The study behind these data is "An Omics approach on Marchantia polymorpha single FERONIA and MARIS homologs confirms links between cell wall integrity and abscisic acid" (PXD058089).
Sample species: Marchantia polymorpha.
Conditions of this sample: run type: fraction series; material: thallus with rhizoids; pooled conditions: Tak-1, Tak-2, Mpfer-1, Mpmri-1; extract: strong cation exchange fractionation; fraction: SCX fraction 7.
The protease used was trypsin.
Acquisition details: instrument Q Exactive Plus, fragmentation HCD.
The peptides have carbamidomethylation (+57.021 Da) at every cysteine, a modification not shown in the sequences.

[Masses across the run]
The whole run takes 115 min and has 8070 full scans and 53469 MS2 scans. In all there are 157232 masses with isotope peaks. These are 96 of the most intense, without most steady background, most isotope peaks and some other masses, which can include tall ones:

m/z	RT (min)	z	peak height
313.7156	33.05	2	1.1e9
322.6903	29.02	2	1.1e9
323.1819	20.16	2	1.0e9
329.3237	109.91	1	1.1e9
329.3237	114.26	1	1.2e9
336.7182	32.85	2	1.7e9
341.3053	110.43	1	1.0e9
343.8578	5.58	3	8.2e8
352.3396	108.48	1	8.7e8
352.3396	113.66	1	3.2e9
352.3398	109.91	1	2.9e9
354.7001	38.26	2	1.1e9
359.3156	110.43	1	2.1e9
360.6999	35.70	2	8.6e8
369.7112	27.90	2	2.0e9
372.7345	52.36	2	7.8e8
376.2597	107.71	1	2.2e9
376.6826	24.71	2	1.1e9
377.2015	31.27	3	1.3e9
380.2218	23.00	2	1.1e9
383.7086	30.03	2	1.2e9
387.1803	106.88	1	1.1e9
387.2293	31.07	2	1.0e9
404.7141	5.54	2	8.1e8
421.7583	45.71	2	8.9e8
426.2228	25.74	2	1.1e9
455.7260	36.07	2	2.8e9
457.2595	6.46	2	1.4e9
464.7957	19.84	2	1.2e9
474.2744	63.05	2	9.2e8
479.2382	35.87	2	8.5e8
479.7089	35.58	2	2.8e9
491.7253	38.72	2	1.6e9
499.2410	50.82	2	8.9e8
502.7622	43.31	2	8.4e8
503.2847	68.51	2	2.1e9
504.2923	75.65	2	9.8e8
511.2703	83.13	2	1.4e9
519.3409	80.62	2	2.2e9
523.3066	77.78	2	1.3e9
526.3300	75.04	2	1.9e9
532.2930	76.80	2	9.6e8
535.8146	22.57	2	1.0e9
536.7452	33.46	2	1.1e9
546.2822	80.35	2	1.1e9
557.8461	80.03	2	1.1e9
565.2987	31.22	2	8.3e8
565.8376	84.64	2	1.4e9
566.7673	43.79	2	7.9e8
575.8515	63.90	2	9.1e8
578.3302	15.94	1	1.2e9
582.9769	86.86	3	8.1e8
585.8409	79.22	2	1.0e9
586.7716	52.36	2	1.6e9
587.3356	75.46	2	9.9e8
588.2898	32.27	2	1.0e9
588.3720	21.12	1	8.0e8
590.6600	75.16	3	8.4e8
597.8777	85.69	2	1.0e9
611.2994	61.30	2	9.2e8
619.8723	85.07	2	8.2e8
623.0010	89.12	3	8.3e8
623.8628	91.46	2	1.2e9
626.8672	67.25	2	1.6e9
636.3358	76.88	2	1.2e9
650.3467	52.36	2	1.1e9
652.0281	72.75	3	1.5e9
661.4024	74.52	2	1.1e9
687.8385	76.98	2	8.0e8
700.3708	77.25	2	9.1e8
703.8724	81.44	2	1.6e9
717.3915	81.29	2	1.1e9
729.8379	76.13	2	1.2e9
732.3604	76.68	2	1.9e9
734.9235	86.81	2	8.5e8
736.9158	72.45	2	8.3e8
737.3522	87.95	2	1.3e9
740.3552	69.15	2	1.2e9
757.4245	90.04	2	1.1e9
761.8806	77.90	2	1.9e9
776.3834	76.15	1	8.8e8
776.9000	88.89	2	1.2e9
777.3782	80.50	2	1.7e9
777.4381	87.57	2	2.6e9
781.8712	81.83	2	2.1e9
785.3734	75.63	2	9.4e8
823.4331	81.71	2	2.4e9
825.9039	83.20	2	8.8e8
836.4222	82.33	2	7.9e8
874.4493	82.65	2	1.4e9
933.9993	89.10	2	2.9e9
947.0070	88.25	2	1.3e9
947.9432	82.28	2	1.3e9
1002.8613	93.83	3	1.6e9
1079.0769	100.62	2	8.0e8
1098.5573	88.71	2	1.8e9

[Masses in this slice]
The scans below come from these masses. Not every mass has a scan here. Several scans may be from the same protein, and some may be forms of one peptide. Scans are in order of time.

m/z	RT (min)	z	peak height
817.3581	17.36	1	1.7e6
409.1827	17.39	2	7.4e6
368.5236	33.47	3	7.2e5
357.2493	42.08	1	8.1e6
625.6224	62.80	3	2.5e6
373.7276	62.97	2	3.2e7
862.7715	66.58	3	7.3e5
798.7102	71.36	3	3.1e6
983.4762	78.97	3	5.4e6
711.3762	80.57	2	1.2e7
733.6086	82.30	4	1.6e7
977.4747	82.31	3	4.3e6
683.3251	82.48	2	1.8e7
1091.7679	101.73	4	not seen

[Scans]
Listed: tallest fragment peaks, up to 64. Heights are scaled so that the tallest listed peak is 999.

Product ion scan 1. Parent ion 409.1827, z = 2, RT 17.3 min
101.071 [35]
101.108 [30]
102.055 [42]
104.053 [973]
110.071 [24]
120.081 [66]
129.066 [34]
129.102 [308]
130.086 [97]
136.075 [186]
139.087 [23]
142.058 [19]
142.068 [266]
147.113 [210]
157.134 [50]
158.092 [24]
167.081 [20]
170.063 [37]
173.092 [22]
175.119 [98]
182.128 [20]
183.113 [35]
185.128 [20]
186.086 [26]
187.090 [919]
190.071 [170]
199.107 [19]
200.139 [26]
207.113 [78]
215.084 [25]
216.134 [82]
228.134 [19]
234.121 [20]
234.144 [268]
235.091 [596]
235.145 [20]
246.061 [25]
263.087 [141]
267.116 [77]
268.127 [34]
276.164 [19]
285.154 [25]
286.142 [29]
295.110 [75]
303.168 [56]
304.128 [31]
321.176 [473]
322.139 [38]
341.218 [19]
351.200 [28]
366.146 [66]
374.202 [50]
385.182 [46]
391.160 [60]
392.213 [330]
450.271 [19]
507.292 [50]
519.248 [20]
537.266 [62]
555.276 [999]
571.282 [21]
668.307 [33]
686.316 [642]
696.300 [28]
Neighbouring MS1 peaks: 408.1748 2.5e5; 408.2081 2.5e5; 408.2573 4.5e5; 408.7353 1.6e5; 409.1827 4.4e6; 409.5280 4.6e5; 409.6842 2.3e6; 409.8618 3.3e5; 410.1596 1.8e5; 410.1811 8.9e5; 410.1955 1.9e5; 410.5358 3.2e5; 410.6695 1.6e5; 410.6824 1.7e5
Peaks accounted for: 147.113 (y1), 234.144 (y2), 321.176 (y3), 392.213 (y4), 555.276 (y5), 686.316 (y6), 263.087 (b2), 129.102 (y1-H2O), 130.086 (y1-NH3), 216.134 (y2-H2O), 303.168 (y3-H2O), 374.202 (y4-H2O), 537.266 (y5-H2O), 668.307 (y6-H2O), 235.091 (a2), 267.116 (internal MY-CO), 295.110 (internal MY), 304.128 (internal YAS-H2O), 322.139 (internal YAS), 366.146 (internal MYA), 101.108 (imm(K)), 104.053 (imm(M)), 136.075 (imm(Y))
Ranking:
- MMYASSK [99%]

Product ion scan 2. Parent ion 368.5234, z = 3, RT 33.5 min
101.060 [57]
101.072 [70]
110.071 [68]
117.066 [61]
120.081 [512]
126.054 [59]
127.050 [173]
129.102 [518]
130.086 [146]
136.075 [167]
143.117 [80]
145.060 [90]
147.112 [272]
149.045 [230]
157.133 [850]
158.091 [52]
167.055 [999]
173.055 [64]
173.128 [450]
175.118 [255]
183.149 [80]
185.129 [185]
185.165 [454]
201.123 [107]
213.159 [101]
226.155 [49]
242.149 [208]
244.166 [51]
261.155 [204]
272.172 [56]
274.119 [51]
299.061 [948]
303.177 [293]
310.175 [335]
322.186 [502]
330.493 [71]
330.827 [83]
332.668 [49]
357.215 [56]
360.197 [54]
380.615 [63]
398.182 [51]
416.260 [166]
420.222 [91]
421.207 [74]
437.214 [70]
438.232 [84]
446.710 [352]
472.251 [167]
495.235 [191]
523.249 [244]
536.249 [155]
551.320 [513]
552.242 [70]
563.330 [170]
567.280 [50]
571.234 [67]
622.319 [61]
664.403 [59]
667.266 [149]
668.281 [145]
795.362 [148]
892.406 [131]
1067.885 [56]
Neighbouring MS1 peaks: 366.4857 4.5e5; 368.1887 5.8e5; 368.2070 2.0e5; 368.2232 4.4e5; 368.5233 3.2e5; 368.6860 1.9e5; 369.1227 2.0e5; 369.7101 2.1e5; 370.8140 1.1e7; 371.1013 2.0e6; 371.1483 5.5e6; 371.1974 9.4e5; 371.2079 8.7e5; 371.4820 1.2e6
Peaks accounted for: no ion series assigned
Ranking: no reliable match

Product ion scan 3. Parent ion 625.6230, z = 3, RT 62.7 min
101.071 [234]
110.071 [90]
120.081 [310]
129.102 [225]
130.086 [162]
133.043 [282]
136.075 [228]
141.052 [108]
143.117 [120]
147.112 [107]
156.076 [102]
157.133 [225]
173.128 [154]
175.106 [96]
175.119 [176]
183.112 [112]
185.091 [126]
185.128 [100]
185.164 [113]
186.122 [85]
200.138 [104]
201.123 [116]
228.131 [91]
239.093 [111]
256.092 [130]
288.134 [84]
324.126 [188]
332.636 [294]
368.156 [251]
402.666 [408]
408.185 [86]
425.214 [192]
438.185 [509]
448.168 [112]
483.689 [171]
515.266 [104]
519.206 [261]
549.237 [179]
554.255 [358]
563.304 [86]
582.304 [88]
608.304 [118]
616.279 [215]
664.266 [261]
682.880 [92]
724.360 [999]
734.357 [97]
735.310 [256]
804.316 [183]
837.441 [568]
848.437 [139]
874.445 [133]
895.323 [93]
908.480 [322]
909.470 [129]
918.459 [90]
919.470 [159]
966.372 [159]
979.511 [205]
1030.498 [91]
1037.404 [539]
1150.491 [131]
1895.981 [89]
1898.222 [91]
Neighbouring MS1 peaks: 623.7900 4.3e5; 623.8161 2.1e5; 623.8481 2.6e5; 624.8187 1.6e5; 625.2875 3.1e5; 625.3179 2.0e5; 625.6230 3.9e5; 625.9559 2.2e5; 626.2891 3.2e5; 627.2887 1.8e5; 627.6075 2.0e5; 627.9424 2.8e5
Peaks accounted for: 175.119 (y1), 425.214 (y3), 554.255 (y4), 724.360 (y6), 837.441 (y7), 908.480 (y8), 979.511 (y9), 324.126 (b3), 549.237 (b5), 664.266 (b6), 332.636 (b6^2), 735.310 (b7), 368.156 (b7^2), 895.323 (b8), 448.168 (b8^2), 966.372 (b9), 483.689 (b9^2), 1037.404 (b10), 519.206 (b10^2), 1150.491 (b11), 408.185 (y3-NH3), 616.279 (b12-H2O^2), 157.133 (internal AI-CO), 185.128 (internal AI), 101.071 (imm(Q)), 110.071 (imm(H)), 133.043 (imm(C(cam))), 136.075 (imm(Y))
Ranking:
- HADPQDACAAIVAESYR picked at isotope +1 [99%]

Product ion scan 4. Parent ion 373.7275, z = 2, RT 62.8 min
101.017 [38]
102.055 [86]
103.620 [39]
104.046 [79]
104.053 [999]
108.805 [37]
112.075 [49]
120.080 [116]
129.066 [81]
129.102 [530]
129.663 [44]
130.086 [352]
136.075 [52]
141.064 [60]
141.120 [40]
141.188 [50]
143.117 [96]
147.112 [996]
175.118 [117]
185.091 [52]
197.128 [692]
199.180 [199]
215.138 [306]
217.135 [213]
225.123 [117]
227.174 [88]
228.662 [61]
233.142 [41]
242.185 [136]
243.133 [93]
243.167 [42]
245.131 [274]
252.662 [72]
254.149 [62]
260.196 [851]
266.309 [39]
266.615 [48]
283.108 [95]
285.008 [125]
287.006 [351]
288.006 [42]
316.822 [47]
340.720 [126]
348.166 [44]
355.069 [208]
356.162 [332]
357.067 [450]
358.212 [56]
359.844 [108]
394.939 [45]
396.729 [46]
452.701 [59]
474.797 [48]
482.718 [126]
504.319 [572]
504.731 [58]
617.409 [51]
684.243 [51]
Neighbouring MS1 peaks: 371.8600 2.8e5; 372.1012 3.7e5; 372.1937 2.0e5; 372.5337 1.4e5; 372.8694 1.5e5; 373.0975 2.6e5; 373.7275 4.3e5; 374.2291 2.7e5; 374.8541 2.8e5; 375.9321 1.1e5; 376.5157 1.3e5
Peaks accounted for: no ion series assigned
Ranking: unassigned

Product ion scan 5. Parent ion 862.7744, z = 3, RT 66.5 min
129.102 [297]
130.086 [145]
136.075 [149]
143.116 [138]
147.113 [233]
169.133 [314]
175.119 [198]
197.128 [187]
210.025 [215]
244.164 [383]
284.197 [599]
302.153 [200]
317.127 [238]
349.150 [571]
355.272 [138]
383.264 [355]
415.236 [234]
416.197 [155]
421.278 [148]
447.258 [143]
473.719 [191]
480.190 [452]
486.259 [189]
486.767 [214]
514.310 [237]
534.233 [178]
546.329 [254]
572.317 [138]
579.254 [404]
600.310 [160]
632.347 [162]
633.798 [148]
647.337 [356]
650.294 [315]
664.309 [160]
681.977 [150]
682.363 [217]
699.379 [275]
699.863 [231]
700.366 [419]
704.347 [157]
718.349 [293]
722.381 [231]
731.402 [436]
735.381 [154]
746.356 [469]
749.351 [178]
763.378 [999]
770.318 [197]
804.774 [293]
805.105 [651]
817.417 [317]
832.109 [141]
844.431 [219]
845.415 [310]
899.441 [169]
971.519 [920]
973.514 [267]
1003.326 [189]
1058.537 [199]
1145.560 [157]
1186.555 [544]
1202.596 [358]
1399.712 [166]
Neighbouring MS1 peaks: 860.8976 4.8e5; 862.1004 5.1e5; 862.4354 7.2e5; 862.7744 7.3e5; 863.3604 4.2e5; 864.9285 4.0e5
Peaks accounted for: 175.119 (y1), 647.337 (y6), 971.519 (y9), 486.259 (y9^2), 1058.537 (y10), 1145.560 (y11), 1202.596 (y12), 699.863 (y14^2), 699.379 (b7), 899.441 (b9), 1186.555 (b12), 633.798 (b13-NH3^2), 700.366 (y14^2 13C)
Ranking:
- SKEGPLSAEGTEPVGSSPNINSAISR picked at isotope +2 [90%]

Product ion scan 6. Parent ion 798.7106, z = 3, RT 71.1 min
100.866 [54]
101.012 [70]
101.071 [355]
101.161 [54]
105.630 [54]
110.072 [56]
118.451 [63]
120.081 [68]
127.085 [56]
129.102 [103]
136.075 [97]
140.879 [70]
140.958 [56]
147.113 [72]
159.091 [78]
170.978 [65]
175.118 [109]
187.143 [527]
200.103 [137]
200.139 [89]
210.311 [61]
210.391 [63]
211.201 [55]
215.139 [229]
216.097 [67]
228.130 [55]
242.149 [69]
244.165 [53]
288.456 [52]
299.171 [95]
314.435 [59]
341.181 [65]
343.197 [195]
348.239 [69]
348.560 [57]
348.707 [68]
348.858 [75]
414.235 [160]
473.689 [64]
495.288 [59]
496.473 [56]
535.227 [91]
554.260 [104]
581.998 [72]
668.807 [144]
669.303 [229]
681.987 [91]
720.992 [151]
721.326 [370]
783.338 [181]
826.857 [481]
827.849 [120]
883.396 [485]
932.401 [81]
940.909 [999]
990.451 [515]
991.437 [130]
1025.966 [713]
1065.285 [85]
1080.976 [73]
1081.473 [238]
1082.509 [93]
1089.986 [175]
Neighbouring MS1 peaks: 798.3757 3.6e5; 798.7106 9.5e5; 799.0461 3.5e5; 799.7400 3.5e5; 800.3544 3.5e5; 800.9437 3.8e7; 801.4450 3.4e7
Peaks accounted for: 175.118 (y1), 535.227 (y4), 554.260 (y9^2), 668.807 (y11^2), 783.338 (y13^2), 826.857 (y14^2), 883.396 (y15^2), 940.909 (y16^2), 990.451 (y17^2), 1025.966 (y18^2), 1089.986 (y19^2), 215.139 (b2), 343.197 (b3), 414.235 (b4), 932.401 (y16-NH3^2), 1080.976 (y19-H2O^2), 1081.473 (y19-NH3^2), 495.288 (b5-H2O), 187.143 (a2), 200.103 (internal QA), 242.149 (internal LQ), 299.171 (internal QAV), 101.071 (imm(Q)), 120.081 (imm(F)), 669.303 (y11^2 13C)
Ranking:
- TLQAVDLSNDQTPFRGDECAR picked at isotope +1 [99%]

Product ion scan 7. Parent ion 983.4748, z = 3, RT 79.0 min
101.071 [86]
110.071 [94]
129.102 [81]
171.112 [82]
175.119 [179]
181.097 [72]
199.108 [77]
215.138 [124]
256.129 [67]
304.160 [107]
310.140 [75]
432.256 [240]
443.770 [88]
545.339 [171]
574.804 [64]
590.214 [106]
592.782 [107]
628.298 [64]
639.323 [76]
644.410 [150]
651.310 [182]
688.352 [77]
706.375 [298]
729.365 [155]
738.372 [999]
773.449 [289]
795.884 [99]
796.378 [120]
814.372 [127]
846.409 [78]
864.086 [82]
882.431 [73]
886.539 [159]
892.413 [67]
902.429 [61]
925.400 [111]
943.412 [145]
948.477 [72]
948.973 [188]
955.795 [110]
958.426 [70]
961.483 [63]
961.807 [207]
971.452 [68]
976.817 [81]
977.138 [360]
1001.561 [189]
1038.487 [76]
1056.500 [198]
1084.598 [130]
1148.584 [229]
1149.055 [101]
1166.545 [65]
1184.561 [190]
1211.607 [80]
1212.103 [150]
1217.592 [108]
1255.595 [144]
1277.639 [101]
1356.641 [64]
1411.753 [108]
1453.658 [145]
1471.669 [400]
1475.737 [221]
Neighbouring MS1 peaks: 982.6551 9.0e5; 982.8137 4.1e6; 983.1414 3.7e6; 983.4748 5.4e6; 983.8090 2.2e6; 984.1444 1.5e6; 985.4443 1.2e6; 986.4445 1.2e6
Peaks accounted for: 175.119 (y1), 304.160 (y2), 432.256 (y3), 545.339 (y4), 644.410 (y5), 773.449 (y6), 886.539 (y7), 443.770 (y7^2), 1001.561 (y8), 574.804 (y9^2), 1277.639 (y10), 639.323 (y10^2), 1475.737 (y12), 738.372 (y12^2), 795.884 (y13^2), 846.409 (y14^2), 651.310 (b6), 814.372 (b7), 943.412 (b8), 1056.500 (b9), 1184.561 (b10), 592.782 (b10^2), 1255.595 (b11), 628.298 (b11^2), 1356.641 (b12), 1471.669 (b13), 1084.598 (y9-CH4SO), 706.375 (y12-CH4SO^2), 729.365 (y12-H2O^2), 925.400 (b8-H2O), 1038.487 (b9-H2O), 1166.545 (b10-H2O), 1453.658 (b13-H2O), 215.138 (a2), 977.138 (precursor-NH3^3), 171.112 (internal PT-CO), 181.097 (internal PT-H2O), 199.108 (internal PT), 590.214 (internal PTEM[+15.9949]D), 101.071 (imm(Q)), 110.071 (imm(H))
Ranking:
- ELDGVHYELQATDPTEM[+15.9949]DIEVIKER picked at isotope +2 [99%]

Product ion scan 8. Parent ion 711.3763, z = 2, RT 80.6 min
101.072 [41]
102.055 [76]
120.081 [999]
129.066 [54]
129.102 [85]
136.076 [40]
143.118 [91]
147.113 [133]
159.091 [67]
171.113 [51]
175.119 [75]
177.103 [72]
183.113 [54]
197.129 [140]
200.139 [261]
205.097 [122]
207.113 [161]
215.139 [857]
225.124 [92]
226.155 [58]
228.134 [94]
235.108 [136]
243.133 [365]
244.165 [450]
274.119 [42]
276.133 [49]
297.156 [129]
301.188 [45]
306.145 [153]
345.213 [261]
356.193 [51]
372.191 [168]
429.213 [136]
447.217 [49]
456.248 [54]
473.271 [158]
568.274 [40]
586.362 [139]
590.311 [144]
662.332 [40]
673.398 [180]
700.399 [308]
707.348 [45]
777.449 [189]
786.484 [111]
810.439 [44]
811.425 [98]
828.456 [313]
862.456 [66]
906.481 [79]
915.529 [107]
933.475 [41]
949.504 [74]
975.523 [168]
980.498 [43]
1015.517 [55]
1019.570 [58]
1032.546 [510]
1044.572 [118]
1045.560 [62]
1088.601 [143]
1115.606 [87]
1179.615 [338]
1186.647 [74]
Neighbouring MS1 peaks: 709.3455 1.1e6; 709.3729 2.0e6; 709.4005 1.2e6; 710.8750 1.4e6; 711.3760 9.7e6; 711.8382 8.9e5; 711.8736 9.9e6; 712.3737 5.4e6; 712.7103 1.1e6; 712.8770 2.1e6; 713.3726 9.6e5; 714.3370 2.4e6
Peaks accounted for: 147.113 (y1), 244.165 (y2), 345.213 (y3), 473.271 (y4), 700.399 (y6), 828.456 (y7), 975.523 (y8), 1032.546 (y9), 1179.615 (y10), 590.311 (y10^2), 243.133 (b2), 129.102 (y1-H2O), 226.155 (y2-H2O), 456.248 (y4-NH3), 810.439 (y7-H2O), 811.425 (y7-NH3), 1015.517 (y9-NH3), 225.124 (b2-H2O), 372.191 (b3-H2O), 429.213 (b4-H2O), 102.055 (a1), 215.139 (a2), 177.103 (internal FG-CO), 200.139 (internal NI-CO), 205.097 (internal FG), 228.134 (internal NI), 276.133 (internal FQ), 356.193 (internal QNI), 101.072 (imm(Q)), 120.081 (imm(F))
Ranking:
- EIFGFQNIQTPK [99%]
Apparently also in the isolation window: SFAAEEISAQVLR (2+, m/z 710.88): 175.119 (y1), 235.108 (b2), 306.145 (b3), 586.362 (y5), 673.398 (y6), 786.484 (y7), 915.529 (y8), 1044.572 (y9), 1115.606 (y10), 1186.647 (y11)

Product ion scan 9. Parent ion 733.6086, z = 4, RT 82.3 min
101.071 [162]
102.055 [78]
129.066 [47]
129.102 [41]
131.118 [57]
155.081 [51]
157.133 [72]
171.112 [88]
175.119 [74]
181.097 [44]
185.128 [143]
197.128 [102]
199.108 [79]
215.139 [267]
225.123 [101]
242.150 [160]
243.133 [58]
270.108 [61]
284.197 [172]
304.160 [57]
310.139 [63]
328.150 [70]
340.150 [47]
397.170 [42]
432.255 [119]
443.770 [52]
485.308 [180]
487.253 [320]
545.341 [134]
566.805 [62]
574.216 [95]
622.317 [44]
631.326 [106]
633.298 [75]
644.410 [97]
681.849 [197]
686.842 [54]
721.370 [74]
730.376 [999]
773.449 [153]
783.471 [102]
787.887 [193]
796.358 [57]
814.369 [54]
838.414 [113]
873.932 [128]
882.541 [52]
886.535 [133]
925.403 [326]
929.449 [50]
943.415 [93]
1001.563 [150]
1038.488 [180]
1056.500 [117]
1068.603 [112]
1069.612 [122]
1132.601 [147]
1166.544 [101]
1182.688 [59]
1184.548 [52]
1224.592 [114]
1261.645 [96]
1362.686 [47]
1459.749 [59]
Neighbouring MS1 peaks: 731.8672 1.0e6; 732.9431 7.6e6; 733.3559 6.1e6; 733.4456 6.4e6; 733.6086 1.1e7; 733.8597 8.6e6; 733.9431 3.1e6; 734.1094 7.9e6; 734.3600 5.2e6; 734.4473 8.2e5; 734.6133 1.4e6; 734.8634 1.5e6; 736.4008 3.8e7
Peaks accounted for: 175.119 (y1), 304.160 (y2), 432.255 (y3), 545.341 (y4), 644.410 (y5), 773.449 (y6), 886.535 (y7), 443.770 (y7^2), 1001.563 (y8), 1132.601 (y9), 566.805 (y9^2), 1261.645 (y10), 631.326 (y10^2), 1362.686 (y11), 681.849 (y11^2), 1459.749 (y12), 730.376 (y12^2), 487.253 (y12^3), 787.887 (y13^2), 838.414 (y14^2), 873.932 (y15^2), 243.133 (b2), 814.369 (b7), 943.415 (b8), 1056.500 (b9), 1184.548 (b10), 622.317 (y10-H2O^2), 721.370 (y12-H2O^2), 929.449 (y16-NH3^2), 225.123 (b2-H2O), 340.150 (b3-H2O), 397.170 (b4-H2O), 633.298 (b6-H2O), 796.358 (b7-H2O), 925.403 (b8-H2O), 1038.488 (b9-H2O), 1166.544 (b10-H2O), 102.055 (a1), 215.139 (a2), 171.112 (internal PT-CO), 181.097 (internal PT-H2O), 199.108 (internal PT), 242.150 (internal LQ), 310.139 (internal PTE-H2O), 328.150 (internal PTE), 574.216 (internal PTEMD), 101.071 (imm(Q))
Ranking:
- ELDGVHYELQATDPTEMDIEVIKER picked at isotope +1 [99%]

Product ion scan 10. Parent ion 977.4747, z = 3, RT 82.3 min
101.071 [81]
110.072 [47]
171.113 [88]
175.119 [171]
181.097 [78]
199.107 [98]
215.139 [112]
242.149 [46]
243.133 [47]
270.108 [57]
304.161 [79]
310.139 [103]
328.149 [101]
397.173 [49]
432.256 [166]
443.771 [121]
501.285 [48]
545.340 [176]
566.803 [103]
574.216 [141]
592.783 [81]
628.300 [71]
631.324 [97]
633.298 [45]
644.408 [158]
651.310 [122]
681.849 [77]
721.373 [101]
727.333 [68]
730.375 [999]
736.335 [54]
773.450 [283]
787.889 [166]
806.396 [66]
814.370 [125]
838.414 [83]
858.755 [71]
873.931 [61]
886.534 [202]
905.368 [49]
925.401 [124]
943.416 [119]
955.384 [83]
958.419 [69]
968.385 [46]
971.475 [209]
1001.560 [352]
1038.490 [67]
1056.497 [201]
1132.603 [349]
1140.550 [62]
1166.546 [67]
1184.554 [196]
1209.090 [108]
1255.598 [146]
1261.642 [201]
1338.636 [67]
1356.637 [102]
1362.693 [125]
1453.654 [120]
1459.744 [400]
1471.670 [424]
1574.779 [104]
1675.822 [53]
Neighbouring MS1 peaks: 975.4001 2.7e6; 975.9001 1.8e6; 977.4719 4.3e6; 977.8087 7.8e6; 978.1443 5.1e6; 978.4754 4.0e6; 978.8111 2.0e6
Peaks accounted for: 175.119 (y1), 304.161 (y2), 432.256 (y3), 545.340 (y4), 644.408 (y5), 773.450 (y6), 886.534 (y7), 443.771 (y7^2), 1001.560 (y8), 501.285 (y8^2), 1132.603 (y9), 566.803 (y9^2), 1261.642 (y10), 631.324 (y10^2), 1362.693 (y11), 681.849 (y11^2), 1459.744 (y12), 730.375 (y12^2), 1574.779 (y13), 787.889 (y13^2), 1675.822 (y14), 838.414 (y14^2), 873.931 (y15^2), 1140.550 (y19^2), 1209.090 (y20^2), 243.133 (b2), 651.310 (b6), 814.370 (b7), 943.416 (b8), 1056.497 (b9), 1184.554 (b10), 592.783 (b10^2), 1255.598 (b11), 628.300 (b11^2), 1356.637 (b12), 1471.670 (b13), 736.335 (b13^2), 721.373 (y12-H2O^2), 397.173 (b4-H2O), 633.298 (b6-H2O), 925.401 (b8-H2O), 1038.490 (b9-H2O), 1166.546 (b10-H2O), 1338.636 (b12-H2O), 1453.654 (b13-H2O), 727.333 (b13-H2O^2), 215.139 (a2), 971.475 (precursor-H2O^3), 171.113 (internal PT-CO), 181.097 (internal PT-H2O), 199.107 (internal PT), 242.149 (internal LQ), 310.139 (internal PTE-H2O), 328.149 (internal PTE), 574.216 (internal PTEMD), 101.071 (imm(Q)), 110.072 (imm(H))
Ranking:
- ELDGVHYELQATDPTEMDIEVIKER [99%]

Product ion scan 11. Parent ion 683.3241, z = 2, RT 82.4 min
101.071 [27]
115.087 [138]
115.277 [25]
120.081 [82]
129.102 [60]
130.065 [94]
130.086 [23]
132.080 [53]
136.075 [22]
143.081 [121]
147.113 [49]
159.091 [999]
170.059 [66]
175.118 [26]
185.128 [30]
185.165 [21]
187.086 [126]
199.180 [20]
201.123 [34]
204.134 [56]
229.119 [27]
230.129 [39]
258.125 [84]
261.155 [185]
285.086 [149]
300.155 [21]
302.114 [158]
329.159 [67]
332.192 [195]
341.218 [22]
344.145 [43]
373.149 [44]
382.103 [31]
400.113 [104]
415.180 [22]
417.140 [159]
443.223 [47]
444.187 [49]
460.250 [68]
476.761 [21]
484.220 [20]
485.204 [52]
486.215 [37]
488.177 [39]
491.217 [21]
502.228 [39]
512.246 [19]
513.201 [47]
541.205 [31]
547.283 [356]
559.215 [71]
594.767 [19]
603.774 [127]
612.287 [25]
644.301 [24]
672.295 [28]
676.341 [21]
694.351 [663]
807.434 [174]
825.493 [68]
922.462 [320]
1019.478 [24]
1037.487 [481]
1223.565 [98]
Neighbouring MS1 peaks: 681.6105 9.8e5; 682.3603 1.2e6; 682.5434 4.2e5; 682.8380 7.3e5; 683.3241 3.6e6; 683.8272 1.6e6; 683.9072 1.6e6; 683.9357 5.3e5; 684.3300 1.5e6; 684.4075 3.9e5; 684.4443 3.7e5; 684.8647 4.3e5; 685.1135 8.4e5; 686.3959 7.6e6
Peaks accounted for: 147.113 (y1), 204.134 (y2), 261.155 (y3), 332.192 (y4), 460.250 (y5), 547.283 (y6), 694.351 (y7), 807.434 (y8), 922.462 (y9), 1037.487 (y10), 1223.565 (y11), 612.287 (y11^2), 143.081 (b2), 329.159 (b3), 444.187 (b4), 559.215 (b5), 672.295 (b6), 129.102 (y1-H2O), 130.086 (y1-NH3), 443.223 (y5-NH3), 676.341 (y7-H2O), 1019.478 (y10-H2O), 603.774 (y11-NH3^2), 541.205 (b5-H2O), 115.087 (a2), 644.301 (a6), 201.123 (internal DI-CO), 229.119 (internal DI), 230.129 (internal AW-CO), 258.125 (internal AW), 302.114 (internal WD), 344.145 (internal DDI), 373.149 (internal AWD), 417.140 (internal WDD), 488.177 (internal AWDD), 101.071 (imm(Q)), 120.081 (imm(F)), 159.091 (imm(W))
Ranking:
- AAWDDIFSQAGGK [99%]

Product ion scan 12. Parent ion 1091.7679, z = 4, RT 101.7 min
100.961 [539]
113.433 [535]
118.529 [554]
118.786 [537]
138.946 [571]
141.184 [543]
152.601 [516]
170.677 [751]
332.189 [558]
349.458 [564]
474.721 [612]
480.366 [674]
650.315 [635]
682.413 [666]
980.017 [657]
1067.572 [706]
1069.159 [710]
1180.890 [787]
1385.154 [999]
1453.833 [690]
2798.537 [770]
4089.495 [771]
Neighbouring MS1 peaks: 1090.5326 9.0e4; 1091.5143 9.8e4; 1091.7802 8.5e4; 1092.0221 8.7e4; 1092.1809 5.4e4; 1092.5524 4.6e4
Peaks accounted for: no ion series assigned
Ranking: unknown

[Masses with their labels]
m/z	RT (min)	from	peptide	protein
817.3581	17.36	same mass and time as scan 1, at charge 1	MMYASSK	ADF-H domain-containing protein (A0A176VEX0)
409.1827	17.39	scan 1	MMYASSK	ADF-H domain-containing protein (A0A176VEX0)
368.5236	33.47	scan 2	unknown	-
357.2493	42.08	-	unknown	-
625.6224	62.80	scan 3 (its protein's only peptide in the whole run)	HADPQDACAAIVAESYR picked at isotope +1	protein-serine/threonine phosphatase (A0A176W3E7) (rests on one peptide)
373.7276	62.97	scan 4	unknown	-
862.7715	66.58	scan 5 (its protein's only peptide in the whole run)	SKEGPLSAEGTEPVGSSPNINSAISR picked at isotope +2	Uncharacterized protein (A0A176VII8) (rests on one peptide)
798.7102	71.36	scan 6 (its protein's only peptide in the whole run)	TLQAVDLSNDQTPFRGDECAR picked at isotope +1	protein-serine/threonine phosphatase (A0A176W3E7) (rests on one peptide)
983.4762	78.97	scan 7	ELDGVHYELQATDPTEM[+15.9949]DIEVIKER picked at isotope +2	ADF-H domain-containing protein (A0A176VEX0)
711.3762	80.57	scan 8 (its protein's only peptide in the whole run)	EIFGFQNIQTPK	VOC domain-containing protein (A0A176VKE7) (rests on one peptide)
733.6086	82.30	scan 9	ELDGVHYELQATDPTEMDIEVIKER picked at isotope +1	ADF-H domain-containing protein (A0A176VEX0)
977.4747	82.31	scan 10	ELDGVHYELQATDPTEMDIEVIKER	ADF-H domain-containing protein (A0A176VEX0)
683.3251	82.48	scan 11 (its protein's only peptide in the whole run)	AAWDDIFSQAGGK	Mutanase (A0A176VJC9) (rests on one peptide)
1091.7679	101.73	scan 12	unknown	-

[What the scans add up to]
- Scans 1, 7, 9 and 10: 2 peptides of ADF-H domain-containing protein (AXG93_2727s1120, A0A176VEX0). These scans cover residues 158-164 and 170-194 of its 196 residues.
- Scans 3 and 6: 2 peptides of protein-serine/threonine phosphatase (AXG93_2779s1160, A0A176W3E7). These scans cover residues 360-380 and 485-501 of its 682 residues.